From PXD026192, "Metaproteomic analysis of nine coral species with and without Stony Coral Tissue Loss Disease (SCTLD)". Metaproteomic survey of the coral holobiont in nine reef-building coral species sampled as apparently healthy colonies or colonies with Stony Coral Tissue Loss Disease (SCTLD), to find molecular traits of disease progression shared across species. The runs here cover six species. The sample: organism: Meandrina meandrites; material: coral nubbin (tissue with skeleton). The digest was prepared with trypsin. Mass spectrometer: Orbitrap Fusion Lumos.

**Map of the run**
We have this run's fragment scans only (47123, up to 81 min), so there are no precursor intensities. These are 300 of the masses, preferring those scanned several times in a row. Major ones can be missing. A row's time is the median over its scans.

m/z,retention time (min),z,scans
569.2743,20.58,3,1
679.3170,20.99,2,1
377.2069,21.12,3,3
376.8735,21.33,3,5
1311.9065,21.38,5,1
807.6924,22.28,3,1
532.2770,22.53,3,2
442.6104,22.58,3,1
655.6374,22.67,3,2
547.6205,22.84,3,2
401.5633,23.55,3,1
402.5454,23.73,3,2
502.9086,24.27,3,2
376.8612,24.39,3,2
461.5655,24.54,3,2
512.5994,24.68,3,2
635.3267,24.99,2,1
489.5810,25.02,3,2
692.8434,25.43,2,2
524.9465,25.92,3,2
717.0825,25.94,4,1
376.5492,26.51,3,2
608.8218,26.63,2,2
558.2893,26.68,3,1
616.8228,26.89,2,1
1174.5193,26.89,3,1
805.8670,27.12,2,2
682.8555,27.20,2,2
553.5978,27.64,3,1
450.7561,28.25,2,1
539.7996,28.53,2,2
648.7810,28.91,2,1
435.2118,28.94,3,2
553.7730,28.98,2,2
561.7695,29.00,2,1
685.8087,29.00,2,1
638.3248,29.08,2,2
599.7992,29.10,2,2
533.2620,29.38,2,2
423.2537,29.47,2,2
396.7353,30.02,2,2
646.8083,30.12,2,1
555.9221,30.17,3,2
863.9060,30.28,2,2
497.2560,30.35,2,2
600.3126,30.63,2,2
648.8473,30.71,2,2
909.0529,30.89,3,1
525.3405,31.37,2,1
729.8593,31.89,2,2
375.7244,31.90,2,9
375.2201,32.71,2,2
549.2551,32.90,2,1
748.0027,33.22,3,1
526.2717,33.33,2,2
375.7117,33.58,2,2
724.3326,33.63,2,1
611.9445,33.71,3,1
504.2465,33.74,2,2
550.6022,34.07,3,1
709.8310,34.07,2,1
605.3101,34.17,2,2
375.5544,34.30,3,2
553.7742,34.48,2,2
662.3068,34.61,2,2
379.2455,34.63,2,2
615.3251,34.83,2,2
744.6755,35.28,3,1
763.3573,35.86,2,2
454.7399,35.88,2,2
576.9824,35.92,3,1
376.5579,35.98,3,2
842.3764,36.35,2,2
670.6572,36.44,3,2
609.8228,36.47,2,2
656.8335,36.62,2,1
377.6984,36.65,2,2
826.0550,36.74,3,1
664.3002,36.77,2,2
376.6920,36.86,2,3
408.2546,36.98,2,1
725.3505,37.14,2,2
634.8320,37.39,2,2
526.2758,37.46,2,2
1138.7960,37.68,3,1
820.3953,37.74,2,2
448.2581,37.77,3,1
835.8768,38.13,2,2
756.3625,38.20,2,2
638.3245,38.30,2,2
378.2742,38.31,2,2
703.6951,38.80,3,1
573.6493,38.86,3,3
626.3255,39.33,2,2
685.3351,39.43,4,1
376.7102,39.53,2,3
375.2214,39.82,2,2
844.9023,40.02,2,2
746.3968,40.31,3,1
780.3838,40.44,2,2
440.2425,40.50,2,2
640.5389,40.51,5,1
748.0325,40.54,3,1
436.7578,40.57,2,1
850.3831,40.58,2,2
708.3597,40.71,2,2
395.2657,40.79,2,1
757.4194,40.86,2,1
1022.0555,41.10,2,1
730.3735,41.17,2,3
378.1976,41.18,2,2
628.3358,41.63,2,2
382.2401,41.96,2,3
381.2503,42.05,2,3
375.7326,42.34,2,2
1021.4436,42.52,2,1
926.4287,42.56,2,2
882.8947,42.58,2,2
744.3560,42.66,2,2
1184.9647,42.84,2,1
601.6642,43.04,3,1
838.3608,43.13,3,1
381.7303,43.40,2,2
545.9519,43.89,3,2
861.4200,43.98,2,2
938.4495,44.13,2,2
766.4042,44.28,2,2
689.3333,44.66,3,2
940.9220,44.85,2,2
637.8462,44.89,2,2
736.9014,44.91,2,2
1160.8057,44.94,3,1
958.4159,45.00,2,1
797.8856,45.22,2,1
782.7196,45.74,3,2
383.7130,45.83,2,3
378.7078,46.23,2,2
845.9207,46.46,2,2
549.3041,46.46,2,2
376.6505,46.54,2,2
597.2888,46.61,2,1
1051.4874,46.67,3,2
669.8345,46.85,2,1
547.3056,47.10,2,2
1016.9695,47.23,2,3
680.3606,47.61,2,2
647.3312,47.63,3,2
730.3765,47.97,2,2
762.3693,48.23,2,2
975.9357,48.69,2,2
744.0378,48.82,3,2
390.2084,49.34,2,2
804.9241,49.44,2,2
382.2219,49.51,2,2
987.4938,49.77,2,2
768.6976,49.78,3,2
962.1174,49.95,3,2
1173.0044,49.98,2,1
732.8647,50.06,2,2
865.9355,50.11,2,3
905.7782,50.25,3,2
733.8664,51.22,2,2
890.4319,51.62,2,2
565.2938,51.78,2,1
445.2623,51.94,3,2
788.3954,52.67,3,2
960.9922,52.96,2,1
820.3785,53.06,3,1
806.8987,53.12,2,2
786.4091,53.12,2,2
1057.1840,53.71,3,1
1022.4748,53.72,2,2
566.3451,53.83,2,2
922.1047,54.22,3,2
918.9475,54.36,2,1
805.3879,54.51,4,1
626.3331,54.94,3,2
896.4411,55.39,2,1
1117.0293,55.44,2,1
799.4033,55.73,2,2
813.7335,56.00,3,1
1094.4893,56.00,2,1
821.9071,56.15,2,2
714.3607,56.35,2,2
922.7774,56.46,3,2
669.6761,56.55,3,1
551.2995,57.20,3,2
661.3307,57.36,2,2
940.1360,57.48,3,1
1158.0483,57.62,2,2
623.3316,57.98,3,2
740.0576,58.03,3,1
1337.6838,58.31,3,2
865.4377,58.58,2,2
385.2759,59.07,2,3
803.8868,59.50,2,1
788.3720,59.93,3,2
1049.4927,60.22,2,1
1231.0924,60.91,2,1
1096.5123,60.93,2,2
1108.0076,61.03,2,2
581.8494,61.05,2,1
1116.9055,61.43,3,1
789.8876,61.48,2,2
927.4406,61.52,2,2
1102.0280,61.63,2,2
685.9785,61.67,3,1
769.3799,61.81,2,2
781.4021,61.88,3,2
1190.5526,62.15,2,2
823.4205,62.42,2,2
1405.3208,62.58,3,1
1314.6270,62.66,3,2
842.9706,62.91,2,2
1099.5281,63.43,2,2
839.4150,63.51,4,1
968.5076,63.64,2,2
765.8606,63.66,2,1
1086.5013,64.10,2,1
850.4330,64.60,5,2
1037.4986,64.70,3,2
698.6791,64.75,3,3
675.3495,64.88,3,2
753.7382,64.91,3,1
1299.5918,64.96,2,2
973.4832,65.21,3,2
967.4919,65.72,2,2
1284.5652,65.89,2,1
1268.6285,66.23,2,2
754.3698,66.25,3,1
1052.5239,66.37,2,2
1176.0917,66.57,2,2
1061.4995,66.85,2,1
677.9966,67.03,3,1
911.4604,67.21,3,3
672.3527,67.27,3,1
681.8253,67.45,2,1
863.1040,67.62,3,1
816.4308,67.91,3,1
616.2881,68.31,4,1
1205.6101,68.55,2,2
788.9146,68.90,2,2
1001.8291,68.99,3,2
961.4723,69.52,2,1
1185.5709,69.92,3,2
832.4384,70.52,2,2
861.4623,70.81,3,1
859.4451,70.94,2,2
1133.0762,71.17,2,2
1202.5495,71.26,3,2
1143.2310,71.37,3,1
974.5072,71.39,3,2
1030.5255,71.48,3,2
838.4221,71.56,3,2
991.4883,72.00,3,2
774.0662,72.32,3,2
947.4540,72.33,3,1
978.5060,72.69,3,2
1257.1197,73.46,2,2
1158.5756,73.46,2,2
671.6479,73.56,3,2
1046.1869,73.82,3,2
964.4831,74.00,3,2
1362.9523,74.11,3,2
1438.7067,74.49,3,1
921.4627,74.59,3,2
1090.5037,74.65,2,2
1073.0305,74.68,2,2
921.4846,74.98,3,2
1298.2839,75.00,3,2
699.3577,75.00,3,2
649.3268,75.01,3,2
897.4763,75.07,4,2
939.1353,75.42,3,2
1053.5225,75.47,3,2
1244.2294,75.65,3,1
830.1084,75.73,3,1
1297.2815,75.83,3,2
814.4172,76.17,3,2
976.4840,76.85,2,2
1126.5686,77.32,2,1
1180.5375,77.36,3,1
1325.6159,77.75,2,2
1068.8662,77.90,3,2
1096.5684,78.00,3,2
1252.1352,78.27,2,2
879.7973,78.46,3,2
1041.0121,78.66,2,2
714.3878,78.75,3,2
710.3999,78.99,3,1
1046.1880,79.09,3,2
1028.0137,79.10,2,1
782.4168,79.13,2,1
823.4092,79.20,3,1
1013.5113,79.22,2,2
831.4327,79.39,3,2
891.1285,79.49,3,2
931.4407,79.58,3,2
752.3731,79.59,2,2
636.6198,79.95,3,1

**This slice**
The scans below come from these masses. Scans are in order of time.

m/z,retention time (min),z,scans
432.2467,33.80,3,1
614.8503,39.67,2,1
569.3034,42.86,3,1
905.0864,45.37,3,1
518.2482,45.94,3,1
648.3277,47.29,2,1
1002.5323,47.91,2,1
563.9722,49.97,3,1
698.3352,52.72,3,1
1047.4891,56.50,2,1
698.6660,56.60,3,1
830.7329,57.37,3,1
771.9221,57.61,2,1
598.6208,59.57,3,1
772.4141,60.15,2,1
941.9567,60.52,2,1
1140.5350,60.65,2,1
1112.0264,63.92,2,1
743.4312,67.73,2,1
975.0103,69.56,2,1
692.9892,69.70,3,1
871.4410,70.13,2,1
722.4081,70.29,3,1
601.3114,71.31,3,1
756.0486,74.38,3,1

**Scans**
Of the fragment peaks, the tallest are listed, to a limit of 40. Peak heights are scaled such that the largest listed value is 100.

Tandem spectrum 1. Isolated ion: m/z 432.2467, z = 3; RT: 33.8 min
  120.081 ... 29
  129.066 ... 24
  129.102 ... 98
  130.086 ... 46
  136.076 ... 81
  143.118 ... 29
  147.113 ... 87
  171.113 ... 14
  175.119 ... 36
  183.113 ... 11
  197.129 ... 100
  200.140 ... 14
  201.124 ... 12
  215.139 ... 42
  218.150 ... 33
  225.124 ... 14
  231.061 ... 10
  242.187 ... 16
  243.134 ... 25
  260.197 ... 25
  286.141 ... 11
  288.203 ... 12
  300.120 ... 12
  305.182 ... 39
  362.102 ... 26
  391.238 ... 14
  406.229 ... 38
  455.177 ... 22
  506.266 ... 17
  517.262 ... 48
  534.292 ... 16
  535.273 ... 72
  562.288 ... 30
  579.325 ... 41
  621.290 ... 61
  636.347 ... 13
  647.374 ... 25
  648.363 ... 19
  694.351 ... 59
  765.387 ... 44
Peptide: LKIEYIETSAK - confident
Peak assignments: 147.11 = y(1) | 218.15 = y(2) | 305.18 = y(3) | 406.23 = y(4) | 535.27 = y(5) | 648.36 = y(6) | 242.19 = b(2) | 647.37 = b(5) | 129.10 = y(1)-18 | 130.09 = y(1)-17 | 200.14 = y(2)-18 | 201.12 = y(2)-17 | 517.26 = y(5)-18 | 534.29 = int KIEY | 136.08 = immonium Y

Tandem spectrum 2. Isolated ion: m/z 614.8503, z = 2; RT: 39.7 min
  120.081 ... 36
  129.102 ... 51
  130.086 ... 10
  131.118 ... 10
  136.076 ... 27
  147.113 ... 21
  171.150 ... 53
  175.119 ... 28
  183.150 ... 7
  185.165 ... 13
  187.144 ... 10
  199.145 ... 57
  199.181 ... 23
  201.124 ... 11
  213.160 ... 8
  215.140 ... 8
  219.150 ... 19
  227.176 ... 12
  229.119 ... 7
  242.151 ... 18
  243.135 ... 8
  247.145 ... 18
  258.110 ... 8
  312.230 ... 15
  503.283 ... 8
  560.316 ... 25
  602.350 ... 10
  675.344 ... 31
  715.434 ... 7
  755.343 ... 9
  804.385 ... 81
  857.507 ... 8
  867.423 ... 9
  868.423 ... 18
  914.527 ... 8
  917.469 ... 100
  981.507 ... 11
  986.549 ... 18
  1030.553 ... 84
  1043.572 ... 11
Peptide: IQEAAIVENLK picked at isotope +1 - fairly confident; alternatively VVLIEGLPGM(+15.99)GK - doubtful
Peak assignments (best match): 147.11 = y(1) | 503.28 = y(4) | 602.35 = y(5) | 715.43 = y(6) | 857.51 = y(8) | 986.55 = y(9) | 242.15 = b(2) | 129.10 = y(1)-18 | 130.09 = y(1)-17

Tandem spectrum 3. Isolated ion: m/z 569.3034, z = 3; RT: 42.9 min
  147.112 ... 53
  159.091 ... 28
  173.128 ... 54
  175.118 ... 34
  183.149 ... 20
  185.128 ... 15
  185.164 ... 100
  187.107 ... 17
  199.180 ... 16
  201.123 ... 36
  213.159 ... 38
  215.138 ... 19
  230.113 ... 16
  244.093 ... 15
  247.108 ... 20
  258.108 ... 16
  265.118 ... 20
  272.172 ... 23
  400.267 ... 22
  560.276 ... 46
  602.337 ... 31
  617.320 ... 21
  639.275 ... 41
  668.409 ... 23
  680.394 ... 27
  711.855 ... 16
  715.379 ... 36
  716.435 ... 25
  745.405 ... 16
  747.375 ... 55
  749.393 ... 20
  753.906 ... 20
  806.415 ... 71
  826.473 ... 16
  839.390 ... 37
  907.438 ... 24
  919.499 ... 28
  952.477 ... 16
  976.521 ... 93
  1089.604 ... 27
Peptide: VIAADM(+15.99)LGLGFSDKPR - confident
Peak assignments: 175.12 = y(1) | 272.17 = y(2) | 400.27 = y(3) | 749.39 = y(6) | 806.42 = y(7) | 919.50 = y(8) | 976.52 = y(9) | 1089.60 = y(10) | 711.86 = y(13)^2+ | 747.38 = y(14)^2+ | 213.16 = b(2) | 715.38 = y(14)-64^2+ | 185.16 = a(2) | 185.13 = int IA | 258.11 = int AAD

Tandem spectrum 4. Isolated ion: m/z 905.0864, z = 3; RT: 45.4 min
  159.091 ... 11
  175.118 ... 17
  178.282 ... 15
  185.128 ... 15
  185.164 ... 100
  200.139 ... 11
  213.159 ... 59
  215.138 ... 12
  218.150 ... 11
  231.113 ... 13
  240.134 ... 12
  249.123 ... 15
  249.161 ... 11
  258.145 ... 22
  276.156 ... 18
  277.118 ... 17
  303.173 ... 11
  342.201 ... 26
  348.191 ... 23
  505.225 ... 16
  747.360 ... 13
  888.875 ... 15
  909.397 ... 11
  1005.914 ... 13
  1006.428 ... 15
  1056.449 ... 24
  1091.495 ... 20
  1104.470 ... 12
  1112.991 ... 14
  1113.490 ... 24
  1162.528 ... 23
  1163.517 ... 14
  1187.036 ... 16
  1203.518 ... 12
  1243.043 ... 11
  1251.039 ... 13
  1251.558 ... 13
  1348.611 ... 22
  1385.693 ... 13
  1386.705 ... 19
Peptide: LVEFLTSFHNDRTEDEQFNDEK - fairly confident
Peak assignments: 276.16 = y(2) | 505.23 = y(4) | 909.40 = y(7) | 888.88 = y(14)^2+ | 1056.45 = y(17)^2+ | 1112.99 = y(18)^2+ | 1251.04 = y(20)^2+ | 213.16 = b(2) | 342.20 = b(3) | 258.15 = y(2)-18 | 1104.47 = y(18)-17^2+ | 185.16 = a(2) | 215.14 = int LT | 249.12 = int EF-28 | 277.12 = int EF | 1113.49 = y(18)^2+ M+1

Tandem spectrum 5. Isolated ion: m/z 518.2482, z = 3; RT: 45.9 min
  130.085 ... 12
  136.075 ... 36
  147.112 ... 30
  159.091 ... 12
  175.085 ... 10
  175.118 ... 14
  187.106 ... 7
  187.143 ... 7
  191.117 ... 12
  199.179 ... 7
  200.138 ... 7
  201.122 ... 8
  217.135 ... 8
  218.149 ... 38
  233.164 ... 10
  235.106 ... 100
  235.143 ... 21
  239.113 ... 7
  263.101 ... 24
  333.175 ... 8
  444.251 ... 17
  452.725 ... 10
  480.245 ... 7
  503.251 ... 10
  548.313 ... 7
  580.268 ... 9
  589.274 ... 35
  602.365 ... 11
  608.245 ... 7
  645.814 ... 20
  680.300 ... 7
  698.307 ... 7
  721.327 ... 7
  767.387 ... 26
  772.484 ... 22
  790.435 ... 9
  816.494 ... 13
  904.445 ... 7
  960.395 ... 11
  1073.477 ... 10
Peptide: DFIGDTHSSIFDAK - confident
Peak assignments: 147.11 = y(1) | 218.15 = y(2) | 333.18 = y(3) | 480.25 = y(4) | 767.39 = y(7) | 904.45 = y(8) | 452.73 = y(8)^2+ | 503.25 = y(9)^2+ | 589.27 = y(11)^2+ | 645.81 = y(12)^2+ | 263.10 = b(2) | 960.40 = b(9) | 1073.48 = b(10) | 130.09 = y(1)-17 | 200.14 = y(2)-18 | 201.12 = y(2)-17 | 580.27 = y(11)-18^2+ | 235.11 = a(2) | 239.11 = int TH

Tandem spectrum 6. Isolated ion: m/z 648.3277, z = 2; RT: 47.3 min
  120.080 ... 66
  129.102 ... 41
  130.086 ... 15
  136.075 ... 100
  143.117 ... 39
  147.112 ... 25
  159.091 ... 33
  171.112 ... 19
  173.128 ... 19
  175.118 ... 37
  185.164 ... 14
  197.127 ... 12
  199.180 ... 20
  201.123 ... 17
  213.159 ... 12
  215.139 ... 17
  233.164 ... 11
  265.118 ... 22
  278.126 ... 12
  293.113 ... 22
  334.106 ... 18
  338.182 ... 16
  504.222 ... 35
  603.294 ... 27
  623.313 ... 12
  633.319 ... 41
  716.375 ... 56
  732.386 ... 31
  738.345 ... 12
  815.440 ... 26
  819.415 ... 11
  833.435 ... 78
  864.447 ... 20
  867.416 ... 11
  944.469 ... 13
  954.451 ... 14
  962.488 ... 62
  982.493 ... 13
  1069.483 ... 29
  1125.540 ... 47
Peptide: GIYETVEEISR - confident
Peak assignments: 175.12 = y(1) | 633.32 = y(5) | 732.39 = y(6) | 833.44 = y(7) | 1125.54 = y(9) | 171.11 = b(2) | 944.47 = y(8)-18 | 143.12 = a(2) | 173.13 = int TV-28 | 201.12 = int TV | 265.12 = int YE-28 | 293.11 = int YE | 136.08 = immonium Y

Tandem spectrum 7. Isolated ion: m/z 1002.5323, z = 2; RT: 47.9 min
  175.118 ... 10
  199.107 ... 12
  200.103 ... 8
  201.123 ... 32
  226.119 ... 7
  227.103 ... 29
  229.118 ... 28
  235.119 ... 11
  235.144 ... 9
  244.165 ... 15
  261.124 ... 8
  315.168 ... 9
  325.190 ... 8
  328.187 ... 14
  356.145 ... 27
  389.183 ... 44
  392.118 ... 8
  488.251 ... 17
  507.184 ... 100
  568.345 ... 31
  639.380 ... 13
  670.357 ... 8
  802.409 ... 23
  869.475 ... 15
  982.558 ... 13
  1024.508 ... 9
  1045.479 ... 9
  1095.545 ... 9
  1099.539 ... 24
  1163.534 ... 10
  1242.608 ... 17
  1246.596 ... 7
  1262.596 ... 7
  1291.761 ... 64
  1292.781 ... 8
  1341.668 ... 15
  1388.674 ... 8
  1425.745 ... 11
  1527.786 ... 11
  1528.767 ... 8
Peptide: IGAPHSVVFAGFSSEALASR picked at isotope +1 - fairly confident
Peak assignments: 175.12 = y(1) | 1024.51 = y(10) | 1095.55 = y(11) | 1242.61 = y(12) | 1341.67 = y(13) | 1527.79 = y(15) | 802.41 = y(8)-18

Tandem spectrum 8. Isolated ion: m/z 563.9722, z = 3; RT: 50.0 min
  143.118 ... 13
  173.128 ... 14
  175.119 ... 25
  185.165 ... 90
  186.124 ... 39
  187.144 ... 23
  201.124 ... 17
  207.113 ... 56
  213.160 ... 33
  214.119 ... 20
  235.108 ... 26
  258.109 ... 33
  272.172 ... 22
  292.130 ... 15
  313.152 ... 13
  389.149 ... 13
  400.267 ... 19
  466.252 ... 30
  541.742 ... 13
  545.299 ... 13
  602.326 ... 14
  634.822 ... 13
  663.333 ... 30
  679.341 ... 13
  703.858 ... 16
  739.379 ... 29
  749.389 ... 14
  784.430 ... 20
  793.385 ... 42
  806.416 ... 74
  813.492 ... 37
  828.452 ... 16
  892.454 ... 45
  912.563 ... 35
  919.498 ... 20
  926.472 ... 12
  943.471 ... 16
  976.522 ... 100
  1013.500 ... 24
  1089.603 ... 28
Relative to scan 3, this peptide measures about 15.99 Da lighter. The peaks in common include that scan's y(1), y(2), y(3), y(6), y(7), y(8), y(9) and y(10). Shifted by that mass, divided by the ion's charge: scan 3's y(13)^2+ to 703.86, y(14)^2+ to 739.38.
Peptide: VIAADMLGLGFSDKPR - confident
Peak assignments: 175.12 = y(1) | 272.17 = y(2) | 400.27 = y(3) | 602.33 = y(5) | 749.39 = y(6) | 806.42 = y(7) | 919.50 = y(8) | 976.52 = y(9) | 1089.60 = y(10) | 703.86 = y(13)^2+ | 739.38 = y(14)^2+ | 213.16 = b(2) | 185.17 = a(2) | 207.11 = int FS-28 | 235.11 = int FS | 258.11 = int AAD | 292.13 = int GFS | 389.15 = int AADM

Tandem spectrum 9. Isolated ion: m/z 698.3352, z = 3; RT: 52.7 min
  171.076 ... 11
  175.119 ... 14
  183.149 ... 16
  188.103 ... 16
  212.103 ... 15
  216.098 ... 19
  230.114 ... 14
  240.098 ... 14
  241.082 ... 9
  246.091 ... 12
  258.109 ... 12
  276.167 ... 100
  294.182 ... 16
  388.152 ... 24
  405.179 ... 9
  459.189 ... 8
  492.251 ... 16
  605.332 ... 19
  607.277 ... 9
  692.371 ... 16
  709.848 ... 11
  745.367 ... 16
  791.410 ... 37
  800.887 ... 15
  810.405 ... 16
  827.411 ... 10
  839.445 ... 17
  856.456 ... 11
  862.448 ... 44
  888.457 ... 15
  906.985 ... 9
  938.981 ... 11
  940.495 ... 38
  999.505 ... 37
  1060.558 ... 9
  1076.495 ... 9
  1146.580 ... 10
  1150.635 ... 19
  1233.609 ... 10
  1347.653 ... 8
Peptide: no confident match

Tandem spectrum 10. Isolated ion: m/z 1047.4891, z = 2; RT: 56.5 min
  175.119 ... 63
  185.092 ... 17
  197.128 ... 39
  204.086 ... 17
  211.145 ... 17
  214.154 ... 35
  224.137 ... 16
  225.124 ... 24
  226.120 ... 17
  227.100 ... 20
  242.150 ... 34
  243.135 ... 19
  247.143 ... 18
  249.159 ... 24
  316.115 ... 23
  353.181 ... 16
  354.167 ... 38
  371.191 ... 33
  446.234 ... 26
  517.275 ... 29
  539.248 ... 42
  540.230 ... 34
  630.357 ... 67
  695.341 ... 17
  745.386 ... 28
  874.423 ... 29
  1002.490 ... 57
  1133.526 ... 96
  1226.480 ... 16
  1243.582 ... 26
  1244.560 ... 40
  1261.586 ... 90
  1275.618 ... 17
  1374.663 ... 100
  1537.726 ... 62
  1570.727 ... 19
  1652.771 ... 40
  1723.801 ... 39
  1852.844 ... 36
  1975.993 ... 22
Peptide: QLEADYLQMQEDLAAAER - fairly confident
Peak assignments: 175.12 = y(1) | 446.23 = y(4) | 517.28 = y(5) | 630.36 = y(6) | 745.39 = y(7) | 874.42 = y(8) | 1002.49 = y(9) | 1133.53 = y(10) | 1261.59 = y(11) | 1374.66 = y(12) | 1537.73 = y(13) | 1652.77 = y(14) | 1723.80 = y(15) | 1852.84 = y(16) | 242.15 = b(2) | 371.19 = b(3) | 1243.58 = y(11)-18 | 1244.56 = y(11)-17 | 224.14 = b(2)-18 | 225.12 = b(2)-17 | 353.18 = b(3)-18 | 354.17 = b(3)-17 | 539.25 = b(5)-18 | 540.23 = b(5)-17 | 214.15 = a(2) | 243.14 = int LE | 316.12 = int EAD

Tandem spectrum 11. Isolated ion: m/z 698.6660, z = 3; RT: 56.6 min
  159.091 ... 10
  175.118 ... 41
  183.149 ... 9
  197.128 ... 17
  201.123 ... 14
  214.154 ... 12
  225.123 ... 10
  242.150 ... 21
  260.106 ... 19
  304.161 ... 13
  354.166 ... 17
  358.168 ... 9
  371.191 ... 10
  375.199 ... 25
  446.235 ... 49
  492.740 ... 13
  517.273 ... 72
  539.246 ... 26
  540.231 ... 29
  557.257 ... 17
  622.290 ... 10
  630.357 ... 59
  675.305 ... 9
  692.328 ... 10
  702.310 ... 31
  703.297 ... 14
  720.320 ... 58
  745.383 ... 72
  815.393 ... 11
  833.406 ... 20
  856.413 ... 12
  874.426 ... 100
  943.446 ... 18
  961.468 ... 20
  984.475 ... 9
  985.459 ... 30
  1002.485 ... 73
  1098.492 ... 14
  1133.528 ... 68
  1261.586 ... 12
The same neutral mass as scan 10, in a different charge state and at about the same time. The peaks in common include that scan's y(4), y(5), y(6), y(7), y(8), y(9), y(10) and y(11).
Peptide: QLEADYLQMQEDLAAAER - confident
Peak assignments: 175.12 = y(1) | 304.16 = y(2) | 375.20 = y(3) | 446.24 = y(4) | 517.27 = y(5) | 630.36 = y(6) | 745.38 = y(7) | 874.43 = y(8) | 1002.49 = y(9) | 1133.53 = y(10) | 1261.59 = y(11) | 242.15 = b(2) | 371.19 = b(3) | 557.26 = b(5) | 720.32 = b(6) | 833.41 = b(7) | 961.47 = b(8) | 358.17 = y(3)-17 | 856.41 = y(8)-18 | 984.48 = y(9)-18 | 985.46 = y(9)-17 | 492.74 = y(9)-18^2+ | 622.29 = y(11)-18^2+ | 225.12 = b(2)-17 | 354.17 = b(3)-17 | 539.25 = b(5)-18 | 540.23 = b(5)-17 | 702.31 = b(6)-18 | 703.30 = b(6)-17 | 815.39 = b(7)-18 | 943.45 = b(8)-18 | 214.15 = a(2) | 692.33 = a(6) | 260.11 = int QM

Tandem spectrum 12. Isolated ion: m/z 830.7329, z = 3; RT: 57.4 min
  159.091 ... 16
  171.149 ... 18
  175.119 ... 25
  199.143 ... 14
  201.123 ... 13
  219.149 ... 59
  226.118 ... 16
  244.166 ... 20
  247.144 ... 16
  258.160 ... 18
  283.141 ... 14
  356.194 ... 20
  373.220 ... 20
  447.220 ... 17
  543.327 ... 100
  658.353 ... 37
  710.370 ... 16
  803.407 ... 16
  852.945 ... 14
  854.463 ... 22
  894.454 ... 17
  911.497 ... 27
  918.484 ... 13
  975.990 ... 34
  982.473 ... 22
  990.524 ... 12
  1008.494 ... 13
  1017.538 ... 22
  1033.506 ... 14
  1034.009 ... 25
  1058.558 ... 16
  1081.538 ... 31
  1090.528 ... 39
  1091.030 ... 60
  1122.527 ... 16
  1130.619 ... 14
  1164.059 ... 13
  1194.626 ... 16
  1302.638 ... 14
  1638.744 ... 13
Peptide: VFN(+0.98)DYMVFREEFGPVDGLPTR picked at isotope +1 - fairly confident
Peak assignments: 175.12 = y(1) | 373.22 = y(3) | 543.33 = y(5) | 658.35 = y(6) | 854.46 = y(8) | 911.50 = y(9) | 1058.56 = y(10) | 247.14 = b(2) | 258.16 = y(2)-18 | 356.19 = y(3)-17 | 894.45 = y(9)-17 | 219.15 = a(2)

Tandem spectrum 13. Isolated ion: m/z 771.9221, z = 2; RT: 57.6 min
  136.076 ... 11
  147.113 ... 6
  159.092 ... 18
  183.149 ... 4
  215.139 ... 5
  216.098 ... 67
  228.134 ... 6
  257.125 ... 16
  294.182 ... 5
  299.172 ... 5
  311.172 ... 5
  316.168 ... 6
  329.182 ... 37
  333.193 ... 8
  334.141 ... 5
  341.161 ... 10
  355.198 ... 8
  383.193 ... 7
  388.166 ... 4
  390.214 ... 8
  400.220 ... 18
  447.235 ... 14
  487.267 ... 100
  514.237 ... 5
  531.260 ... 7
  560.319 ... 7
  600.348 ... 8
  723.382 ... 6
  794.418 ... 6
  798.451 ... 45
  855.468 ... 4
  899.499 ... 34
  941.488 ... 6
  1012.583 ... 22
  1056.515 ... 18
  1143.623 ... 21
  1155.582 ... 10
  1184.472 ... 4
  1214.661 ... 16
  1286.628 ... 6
Peptide: TNLAMITPTIPGWK - confident
Peak assignments: 147.11 = y(1) | 333.19 = y(2) | 390.21 = y(3) | 487.27 = y(4) | 600.35 = y(5) | 798.45 = y(7) | 899.50 = y(8) | 1012.58 = y(9) | 1143.62 = y(10) | 1214.66 = y(11) | 216.10 = b(2) | 329.18 = b(3) | 400.22 = b(4) | 531.26 = b(5) | 316.17 = y(2)-17 | 311.17 = b(3)-18 | 383.19 = b(4)-17 | 514.24 = b(5)-17 | 215.14 = int IT | 228.13 = int NL | 299.17 = int NLA | 341.16 = int PGW | 159.09 = immonium W

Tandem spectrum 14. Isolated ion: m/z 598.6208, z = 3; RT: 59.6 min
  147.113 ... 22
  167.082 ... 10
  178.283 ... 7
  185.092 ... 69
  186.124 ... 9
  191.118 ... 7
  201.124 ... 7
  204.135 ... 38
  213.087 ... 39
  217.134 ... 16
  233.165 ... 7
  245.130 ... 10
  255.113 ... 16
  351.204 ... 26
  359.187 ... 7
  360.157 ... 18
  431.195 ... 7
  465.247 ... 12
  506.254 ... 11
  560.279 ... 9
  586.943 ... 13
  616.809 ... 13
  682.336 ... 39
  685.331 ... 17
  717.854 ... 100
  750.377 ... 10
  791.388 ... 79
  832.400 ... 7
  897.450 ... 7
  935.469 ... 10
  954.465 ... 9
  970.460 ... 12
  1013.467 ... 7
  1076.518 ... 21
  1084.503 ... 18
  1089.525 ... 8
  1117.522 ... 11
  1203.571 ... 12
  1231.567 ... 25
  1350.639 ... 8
Peptide: DPFAMRPFFGYNFGK - confident
Peak assignments: 147.11 = y(1) | 204.14 = y(2) | 351.20 = y(3) | 465.25 = y(4) | 685.33 = y(6) | 832.40 = y(7) | 1076.52 = y(9) | 616.81 = y(10)^2+ | 682.34 = y(11)^2+ | 717.85 = y(12)^2+ | 791.39 = y(13)^2+ | 560.28 = y(14)^3+ | 213.09 = b(2) | 360.16 = b(3) | 431.20 = b(4) | 186.12 = y(2)-18 | 185.09 = a(2) | 217.13 = int PF-28 | 245.13 = int PF | 359.19 = int AMR | 506.25 = int FAMR

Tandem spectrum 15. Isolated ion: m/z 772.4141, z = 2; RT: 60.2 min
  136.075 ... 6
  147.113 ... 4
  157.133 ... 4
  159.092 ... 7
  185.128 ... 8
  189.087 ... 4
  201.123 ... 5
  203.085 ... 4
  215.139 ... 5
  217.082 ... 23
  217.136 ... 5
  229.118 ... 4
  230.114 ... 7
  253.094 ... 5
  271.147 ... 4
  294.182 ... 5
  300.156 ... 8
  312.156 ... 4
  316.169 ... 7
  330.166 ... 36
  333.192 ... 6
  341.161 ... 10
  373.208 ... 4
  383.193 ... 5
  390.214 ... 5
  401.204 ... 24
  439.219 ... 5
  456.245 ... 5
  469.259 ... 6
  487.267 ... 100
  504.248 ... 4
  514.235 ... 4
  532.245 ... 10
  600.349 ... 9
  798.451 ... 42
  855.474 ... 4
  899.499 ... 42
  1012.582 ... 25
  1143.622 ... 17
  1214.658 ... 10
Compared with scan 13, the neutral mass is about 0.98 Da heavier. The peaks in common include scan 13's y(3), y(4), y(5), y(7), y(8), y(9), y(10) and y(11). Moved by the same mass: that scan's b(2) to 217.08, b(3) to 330.17, b(4) to 401.20, b(5) to 532.25.
Peptide: TN(+0.98)LAMITPTIPGWK - confident
Peak assignments: 147.11 = y(1) | 333.19 = y(2) | 390.21 = y(3) | 487.27 = y(4) | 600.35 = y(5) | 798.45 = y(7) | 899.50 = y(8) | 1012.58 = y(9) | 1143.62 = y(10) | 1214.66 = y(11) | 217.08 = b(2) | 330.17 = b(3) | 401.20 = b(4) | 532.25 = b(5) | 316.17 = y(2)-17 | 469.26 = y(4)-18 | 312.16 = b(3)-18 | 383.19 = b(4)-18 | 514.24 = b(5)-18 | 189.09 = a(2) | 373.21 = a(4) | 504.25 = a(5) | 157.13 = int LA-28 | 185.13 = int LA | 201.12 = int N(+0.98)L-28 | 203.09 = int AM | 215.14 = int IT | 229.12 = int N(+0.98)L | 300.16 = int N(+0.98)LA | 341.16 = int PGW | 159.09 = immonium W

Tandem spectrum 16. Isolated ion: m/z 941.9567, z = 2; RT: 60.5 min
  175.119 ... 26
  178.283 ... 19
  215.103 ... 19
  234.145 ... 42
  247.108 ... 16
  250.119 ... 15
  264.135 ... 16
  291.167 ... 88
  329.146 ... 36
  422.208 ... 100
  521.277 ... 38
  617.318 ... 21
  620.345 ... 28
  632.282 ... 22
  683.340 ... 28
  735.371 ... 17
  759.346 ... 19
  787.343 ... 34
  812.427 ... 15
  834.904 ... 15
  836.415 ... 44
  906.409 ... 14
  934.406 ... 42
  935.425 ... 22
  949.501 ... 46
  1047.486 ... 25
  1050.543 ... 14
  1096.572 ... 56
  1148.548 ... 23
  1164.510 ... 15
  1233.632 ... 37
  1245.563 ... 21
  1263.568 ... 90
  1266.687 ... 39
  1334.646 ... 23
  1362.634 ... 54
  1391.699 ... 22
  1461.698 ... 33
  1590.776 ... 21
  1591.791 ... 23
Peptide: QYPSGTTIVFSYFESR picked at isotope +1 - tentative
Peak assignments: 175.12 = y(1) | 935.43 = y(7) | 1590.78 = y(14) | 264.14 = a(2) | 1591.79 = y(14) M+1

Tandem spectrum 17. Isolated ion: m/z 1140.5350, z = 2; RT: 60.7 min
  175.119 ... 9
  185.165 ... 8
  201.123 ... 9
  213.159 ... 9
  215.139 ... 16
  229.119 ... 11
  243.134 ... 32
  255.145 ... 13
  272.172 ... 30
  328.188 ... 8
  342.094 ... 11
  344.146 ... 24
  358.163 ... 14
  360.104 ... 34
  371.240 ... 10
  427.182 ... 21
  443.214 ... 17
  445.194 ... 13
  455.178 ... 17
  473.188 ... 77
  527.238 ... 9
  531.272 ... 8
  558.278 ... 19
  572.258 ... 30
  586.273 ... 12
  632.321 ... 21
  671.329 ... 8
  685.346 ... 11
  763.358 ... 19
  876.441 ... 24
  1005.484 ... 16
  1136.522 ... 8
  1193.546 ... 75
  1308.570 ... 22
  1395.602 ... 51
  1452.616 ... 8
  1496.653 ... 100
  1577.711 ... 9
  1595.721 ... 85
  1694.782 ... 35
Peptide: IEDDIVVTSDGMELMTC(+57.02)VPR - confident
Peak assignments: 175.12 = y(1) | 272.17 = y(2) | 371.24 = y(3) | 531.27 = y(4) | 632.32 = y(5) | 763.36 = y(6) | 876.44 = y(7) | 1005.48 = y(8) | 1136.52 = y(9) | 1193.55 = y(10) | 1308.57 = y(11) | 1395.60 = y(12) | 1496.65 = y(13) | 1595.72 = y(14) | 1694.78 = y(15) | 243.13 = b(2) | 358.16 = b(3) | 473.19 = b(4) | 586.27 = b(5) | 685.35 = b(6) | 255.15 = y(2)-17 | 1577.71 = y(14)-18 | 455.18 = b(4)-18 | 215.14 = a(2) | 445.19 = a(4) | 558.28 = a(5) | 185.17 = int IV-28 | 201.12 = int VT | 213.16 = int IV | 229.12 = int DI | 328.19 = int DIV | 342.09 = int EDD-18 | 344.15 = int DDI | 360.10 = int EDD | 443.21 = int DDIV

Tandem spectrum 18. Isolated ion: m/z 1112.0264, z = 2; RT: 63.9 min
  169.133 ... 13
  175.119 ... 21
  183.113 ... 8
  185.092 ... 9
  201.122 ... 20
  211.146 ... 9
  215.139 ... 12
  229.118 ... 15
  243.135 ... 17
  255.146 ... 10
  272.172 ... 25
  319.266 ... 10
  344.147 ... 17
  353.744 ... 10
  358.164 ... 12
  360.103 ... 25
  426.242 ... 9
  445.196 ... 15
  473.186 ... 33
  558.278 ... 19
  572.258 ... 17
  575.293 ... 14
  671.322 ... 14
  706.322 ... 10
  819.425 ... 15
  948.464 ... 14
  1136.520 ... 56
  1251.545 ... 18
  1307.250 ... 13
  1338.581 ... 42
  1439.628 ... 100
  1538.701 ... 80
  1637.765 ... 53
Against scan 17, this peptide measures about 57.02 Da lighter. The peaks in common include that scan's b(2), b(3), b(4), y(1) and y(2). Moved by the same mass: scan 17's y(5) to 575.29, y(7) to 819.43, y(8) to 948.46, y(10) to 1136.52, y(11) to 1251.55.
Peptide: IEDDIVVTSDGMELMTCVPR - confident
Peak assignments: 175.12 = y(1) | 272.17 = y(2) | 575.29 = y(5) | 819.43 = y(7) | 948.46 = y(8) | 1136.52 = y(10) | 1251.55 = y(11) | 1338.58 = y(12) | 1439.63 = y(13) | 1538.70 = y(14) | 1637.77 = y(15) | 243.14 = b(2) | 358.16 = b(3) | 473.19 = b(4) | 255.15 = y(2)-17 | 558.28 = y(5)-17 | 215.14 = a(2) | 445.20 = a(4) | 183.11 = int VT-18 | 201.12 = int VT | 229.12 = int DI | 344.15 = int DDI | 360.10 = int EDD

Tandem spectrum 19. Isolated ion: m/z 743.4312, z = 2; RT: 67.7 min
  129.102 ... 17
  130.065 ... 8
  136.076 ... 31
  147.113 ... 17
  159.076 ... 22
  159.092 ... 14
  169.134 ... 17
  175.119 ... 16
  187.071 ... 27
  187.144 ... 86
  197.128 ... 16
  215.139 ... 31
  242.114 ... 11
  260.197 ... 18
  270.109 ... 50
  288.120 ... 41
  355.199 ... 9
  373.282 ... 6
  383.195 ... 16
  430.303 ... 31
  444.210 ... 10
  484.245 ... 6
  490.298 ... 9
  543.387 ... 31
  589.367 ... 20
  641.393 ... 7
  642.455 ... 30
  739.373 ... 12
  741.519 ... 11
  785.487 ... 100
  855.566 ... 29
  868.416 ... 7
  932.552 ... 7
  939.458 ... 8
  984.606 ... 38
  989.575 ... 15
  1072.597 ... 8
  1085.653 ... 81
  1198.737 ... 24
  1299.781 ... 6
Peptide: DATLTENVVLGLLK - confident
Peak assignments: 147.11 = y(1) | 260.20 = y(2) | 373.28 = y(3) | 430.30 = y(4) | 543.39 = y(5) | 642.46 = y(6) | 741.52 = y(7) | 855.57 = y(8) | 984.61 = y(9) | 1085.65 = y(10) | 1198.74 = y(11) | 1299.78 = y(12) | 187.07 = b(2) | 288.12 = b(3) | 129.10 = y(1)-18 | 641.39 = y(12)-18^2+ | 270.11 = b(3)-18 | 383.20 = b(4)-18 | 484.25 = b(5)-18 | 159.08 = a(2) | 187.14 = int TL-28 | 197.13 = int TL-18 | 215.14 = int TL | 444.21 = int TENV

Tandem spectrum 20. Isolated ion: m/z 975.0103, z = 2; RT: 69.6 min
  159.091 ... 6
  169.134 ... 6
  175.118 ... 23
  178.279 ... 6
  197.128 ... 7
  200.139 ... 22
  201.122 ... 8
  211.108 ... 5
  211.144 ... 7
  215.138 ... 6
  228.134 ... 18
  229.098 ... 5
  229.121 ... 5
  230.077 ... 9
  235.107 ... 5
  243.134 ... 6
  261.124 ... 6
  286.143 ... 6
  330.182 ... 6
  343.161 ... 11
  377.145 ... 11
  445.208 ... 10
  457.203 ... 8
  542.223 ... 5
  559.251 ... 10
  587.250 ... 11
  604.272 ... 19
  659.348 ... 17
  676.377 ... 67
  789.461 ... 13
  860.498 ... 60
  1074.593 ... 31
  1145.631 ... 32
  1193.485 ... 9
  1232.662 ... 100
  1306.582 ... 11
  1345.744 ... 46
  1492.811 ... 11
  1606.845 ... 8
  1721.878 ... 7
Peptide: LDGNGFISRQEMLEIVK - fairly confident
Peak assignments: 1145.63 = y(9) | 1232.66 = y(10) | 1345.74 = y(11) | 1492.81 = y(12) | 229.12 = b(2) | 286.14 = b(3) | 457.20 = b(5) | 604.27 = b(6) | 211.11 = b(2)-18 | 587.25 = b(6)-17 | 201.12 = a(2)

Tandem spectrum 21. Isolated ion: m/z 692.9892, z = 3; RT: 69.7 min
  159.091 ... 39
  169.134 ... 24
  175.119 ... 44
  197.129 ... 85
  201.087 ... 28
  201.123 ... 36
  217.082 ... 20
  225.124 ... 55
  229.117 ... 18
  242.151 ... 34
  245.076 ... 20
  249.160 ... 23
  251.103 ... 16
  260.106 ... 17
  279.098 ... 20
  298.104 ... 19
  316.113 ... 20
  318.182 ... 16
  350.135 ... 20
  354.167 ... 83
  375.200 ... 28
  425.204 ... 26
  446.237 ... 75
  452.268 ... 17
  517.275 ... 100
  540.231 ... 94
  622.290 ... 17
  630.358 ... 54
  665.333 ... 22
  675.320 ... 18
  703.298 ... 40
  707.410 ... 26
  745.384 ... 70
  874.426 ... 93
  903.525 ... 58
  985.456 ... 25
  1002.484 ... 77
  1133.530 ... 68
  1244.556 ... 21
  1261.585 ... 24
Compared with scan 10, the neutral mass is about 17.02 Da lighter. The peaks in common include scan 10's y(4), y(5), y(6), y(7), y(8), y(9), y(10) and y(11). Shifted by that mass: scan 10's b(3) to 354.17.
Peptide: (-17.03)-QLEADYLQMQEDLAAAER - confident
Peak assignments: 175.12 = y(1) | 375.20 = y(3) | 446.24 = y(4) | 517.28 = y(5) | 630.36 = y(6) | 745.38 = y(7) | 874.43 = y(8) | 1002.48 = y(9) | 1133.53 = y(10) | 1261.59 = y(11) | 225.12 = b(2) | 354.17 = b(3) | 425.20 = b(4) | 540.23 = b(5) | 703.30 = b(6) | 985.46 = y(9)-17 | 1244.56 = y(11)-17 | 622.29 = y(11)-18^2+ | 197.13 = a(2) | 201.09 = int EA | 201.12 = int DL-28 | 217.08 = int ED-28 | 229.12 = int DL | 242.15 = int LQ | 245.08 = int ED | 251.10 = int DY-28 | 260.11 = int QM | 279.10 = int DY | 298.10 = int EAD-18 | 316.11 = int EAD | 350.14 = int ADY

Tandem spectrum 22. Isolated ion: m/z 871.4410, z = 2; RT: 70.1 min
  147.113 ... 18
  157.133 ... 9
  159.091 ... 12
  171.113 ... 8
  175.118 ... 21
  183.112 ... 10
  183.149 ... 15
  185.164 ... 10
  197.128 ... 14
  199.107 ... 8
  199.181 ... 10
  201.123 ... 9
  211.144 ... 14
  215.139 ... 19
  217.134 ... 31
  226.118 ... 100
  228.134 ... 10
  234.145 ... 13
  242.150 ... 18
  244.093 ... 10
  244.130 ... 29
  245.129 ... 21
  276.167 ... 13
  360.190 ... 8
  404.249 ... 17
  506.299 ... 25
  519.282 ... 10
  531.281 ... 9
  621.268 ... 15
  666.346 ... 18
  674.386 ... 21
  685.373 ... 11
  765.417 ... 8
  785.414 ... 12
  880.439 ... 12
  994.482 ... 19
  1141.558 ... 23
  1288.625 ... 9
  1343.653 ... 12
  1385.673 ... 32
Peptide: GSVLPFFNDVFDGLSK - confident
Peak assignments: 147.11 = y(1) | 234.15 = y(2) | 404.25 = y(4) | 519.28 = y(5) | 666.35 = y(6) | 765.42 = y(7) | 880.44 = y(8) | 994.48 = y(9) | 1141.56 = y(10) | 1288.63 = y(11) | 1385.67 = y(12) | 244.13 = b(3) | 226.12 = b(3)-18 | 171.11 = int GL | 183.11 = int LS-18 | 183.15 = int LP-28 | 201.12 = int LS | 211.14 = int LP | 217.13 = int PF-28 | 245.13 = int PF | 621.27 = int PFFND

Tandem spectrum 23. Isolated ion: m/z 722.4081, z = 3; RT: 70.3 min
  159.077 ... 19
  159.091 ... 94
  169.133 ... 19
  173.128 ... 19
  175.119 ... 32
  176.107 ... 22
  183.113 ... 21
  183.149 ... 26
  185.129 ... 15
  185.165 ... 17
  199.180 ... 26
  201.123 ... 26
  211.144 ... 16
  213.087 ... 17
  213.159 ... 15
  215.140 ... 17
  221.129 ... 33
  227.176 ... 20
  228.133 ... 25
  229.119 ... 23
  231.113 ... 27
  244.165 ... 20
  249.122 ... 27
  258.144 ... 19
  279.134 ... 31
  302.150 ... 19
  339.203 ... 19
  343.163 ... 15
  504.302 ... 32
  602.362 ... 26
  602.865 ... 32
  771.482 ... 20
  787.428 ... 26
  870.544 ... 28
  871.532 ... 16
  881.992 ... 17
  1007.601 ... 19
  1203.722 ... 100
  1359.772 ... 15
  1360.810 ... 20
Peptide: no reliable match

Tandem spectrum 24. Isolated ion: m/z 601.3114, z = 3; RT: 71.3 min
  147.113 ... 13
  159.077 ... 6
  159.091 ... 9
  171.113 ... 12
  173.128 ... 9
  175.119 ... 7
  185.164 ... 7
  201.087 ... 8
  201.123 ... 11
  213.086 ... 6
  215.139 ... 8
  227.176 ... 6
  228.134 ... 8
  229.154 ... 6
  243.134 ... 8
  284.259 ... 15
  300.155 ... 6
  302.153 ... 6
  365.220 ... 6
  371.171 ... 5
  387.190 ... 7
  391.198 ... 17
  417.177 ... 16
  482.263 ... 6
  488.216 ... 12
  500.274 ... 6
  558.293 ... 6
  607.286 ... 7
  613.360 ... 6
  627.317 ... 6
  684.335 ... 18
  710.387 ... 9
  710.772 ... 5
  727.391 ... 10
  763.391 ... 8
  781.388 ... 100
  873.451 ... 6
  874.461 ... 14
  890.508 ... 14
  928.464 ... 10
Peptide: VAESILNFFPGFDAFK - confident
Peak assignments: 147.11 = y(1) | 365.22 = y(3) | 627.32 = y(5) | 684.34 = y(6) | 781.39 = y(7) | 391.20 = y(7)^2+ | 928.46 = y(8) | 171.11 = b(2) | 300.16 = b(3) | 387.19 = b(4) | 500.27 = b(5) | 613.36 = b(6) | 727.39 = b(7) | 874.46 = b(8) | 763.39 = y(7)-18 | 482.26 = b(5)-18 | 173.13 = int SI-28 | 201.09 = int AE | 201.12 = int SI | 227.18 = int IL | 228.13 = int LN | 302.15 = int FPG | 417.18 = int PGFD | 488.22 = int PGFDA

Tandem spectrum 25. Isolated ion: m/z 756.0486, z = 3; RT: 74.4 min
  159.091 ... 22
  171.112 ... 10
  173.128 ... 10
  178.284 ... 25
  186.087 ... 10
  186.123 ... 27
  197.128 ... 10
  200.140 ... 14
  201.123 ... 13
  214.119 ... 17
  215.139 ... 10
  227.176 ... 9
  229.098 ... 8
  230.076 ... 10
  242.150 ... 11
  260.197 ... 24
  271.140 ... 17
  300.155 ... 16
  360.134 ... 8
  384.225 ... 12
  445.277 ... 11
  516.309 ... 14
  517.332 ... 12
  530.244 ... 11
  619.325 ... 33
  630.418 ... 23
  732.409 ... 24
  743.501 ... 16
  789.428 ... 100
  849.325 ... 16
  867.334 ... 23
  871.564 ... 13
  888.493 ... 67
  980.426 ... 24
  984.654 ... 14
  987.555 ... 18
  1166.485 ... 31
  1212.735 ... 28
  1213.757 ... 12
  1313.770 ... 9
Peptide: SGETEDTFIADLVVGLCAGQIK - confident
Peak assignments: 260.20 = y(2) | 445.28 = y(4) | 516.31 = y(5) | 619.33 = y(6) | 732.41 = y(7) | 789.43 = y(8) | 888.49 = y(9) | 987.56 = y(10) | 867.33 = b(8) | 980.43 = b(9) | 1166.49 = b(11) | 849.33 = b(8)-18 | 171.11 = int GL | 186.09 = int GQ | 242.15 = int QI | 300.16 = int IAD | 360.13 = int CAGQ

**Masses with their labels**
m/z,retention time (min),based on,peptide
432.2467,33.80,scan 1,LKIEYIETSAK
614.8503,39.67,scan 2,IQEAAIVENLK picked at isotope +1
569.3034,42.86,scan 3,VIAADM(+15.99)LGLGFSDKPR
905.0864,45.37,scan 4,LVEFLTSFHNDRTEDEQFNDEK
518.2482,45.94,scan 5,DFIGDTHSSIFDAK
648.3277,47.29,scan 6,GIYETVEEISR
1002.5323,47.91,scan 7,IGAPHSVVFAGFSSEALASR picked at isotope +1
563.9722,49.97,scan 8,VIAADMLGLGFSDKPR
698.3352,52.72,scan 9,unknown
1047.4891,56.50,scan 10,QLEADYLQMQEDLAAAER
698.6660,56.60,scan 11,QLEADYLQMQEDLAAAER
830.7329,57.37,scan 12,VFN(+0.98)DYMVFREEFGPVDGLPTR picked at isotope +1
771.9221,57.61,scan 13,TNLAMITPTIPGWK
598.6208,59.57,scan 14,DPFAMRPFFGYNFGK
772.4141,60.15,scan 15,TN(+0.98)LAMITPTIPGWK
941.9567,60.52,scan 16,QYPSGTTIVFSYFESR picked at isotope +1 (only a guess)
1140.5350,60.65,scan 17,IEDDIVVTSDGMELMTC(+57.02)VPR
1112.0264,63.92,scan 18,IEDDIVVTSDGMELMTCVPR
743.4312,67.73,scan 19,DATLTENVVLGLLK
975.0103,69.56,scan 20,LDGNGFISRQEMLEIVK
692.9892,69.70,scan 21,(-17.03)-QLEADYLQMQEDLAAAER
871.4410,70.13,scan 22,GSVLPFFNDVFDGLSK
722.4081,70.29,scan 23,unknown
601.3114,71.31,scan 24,VAESILNFFPGFDAFK
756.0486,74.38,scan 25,SGETEDTFIADLVVGLCAGQIK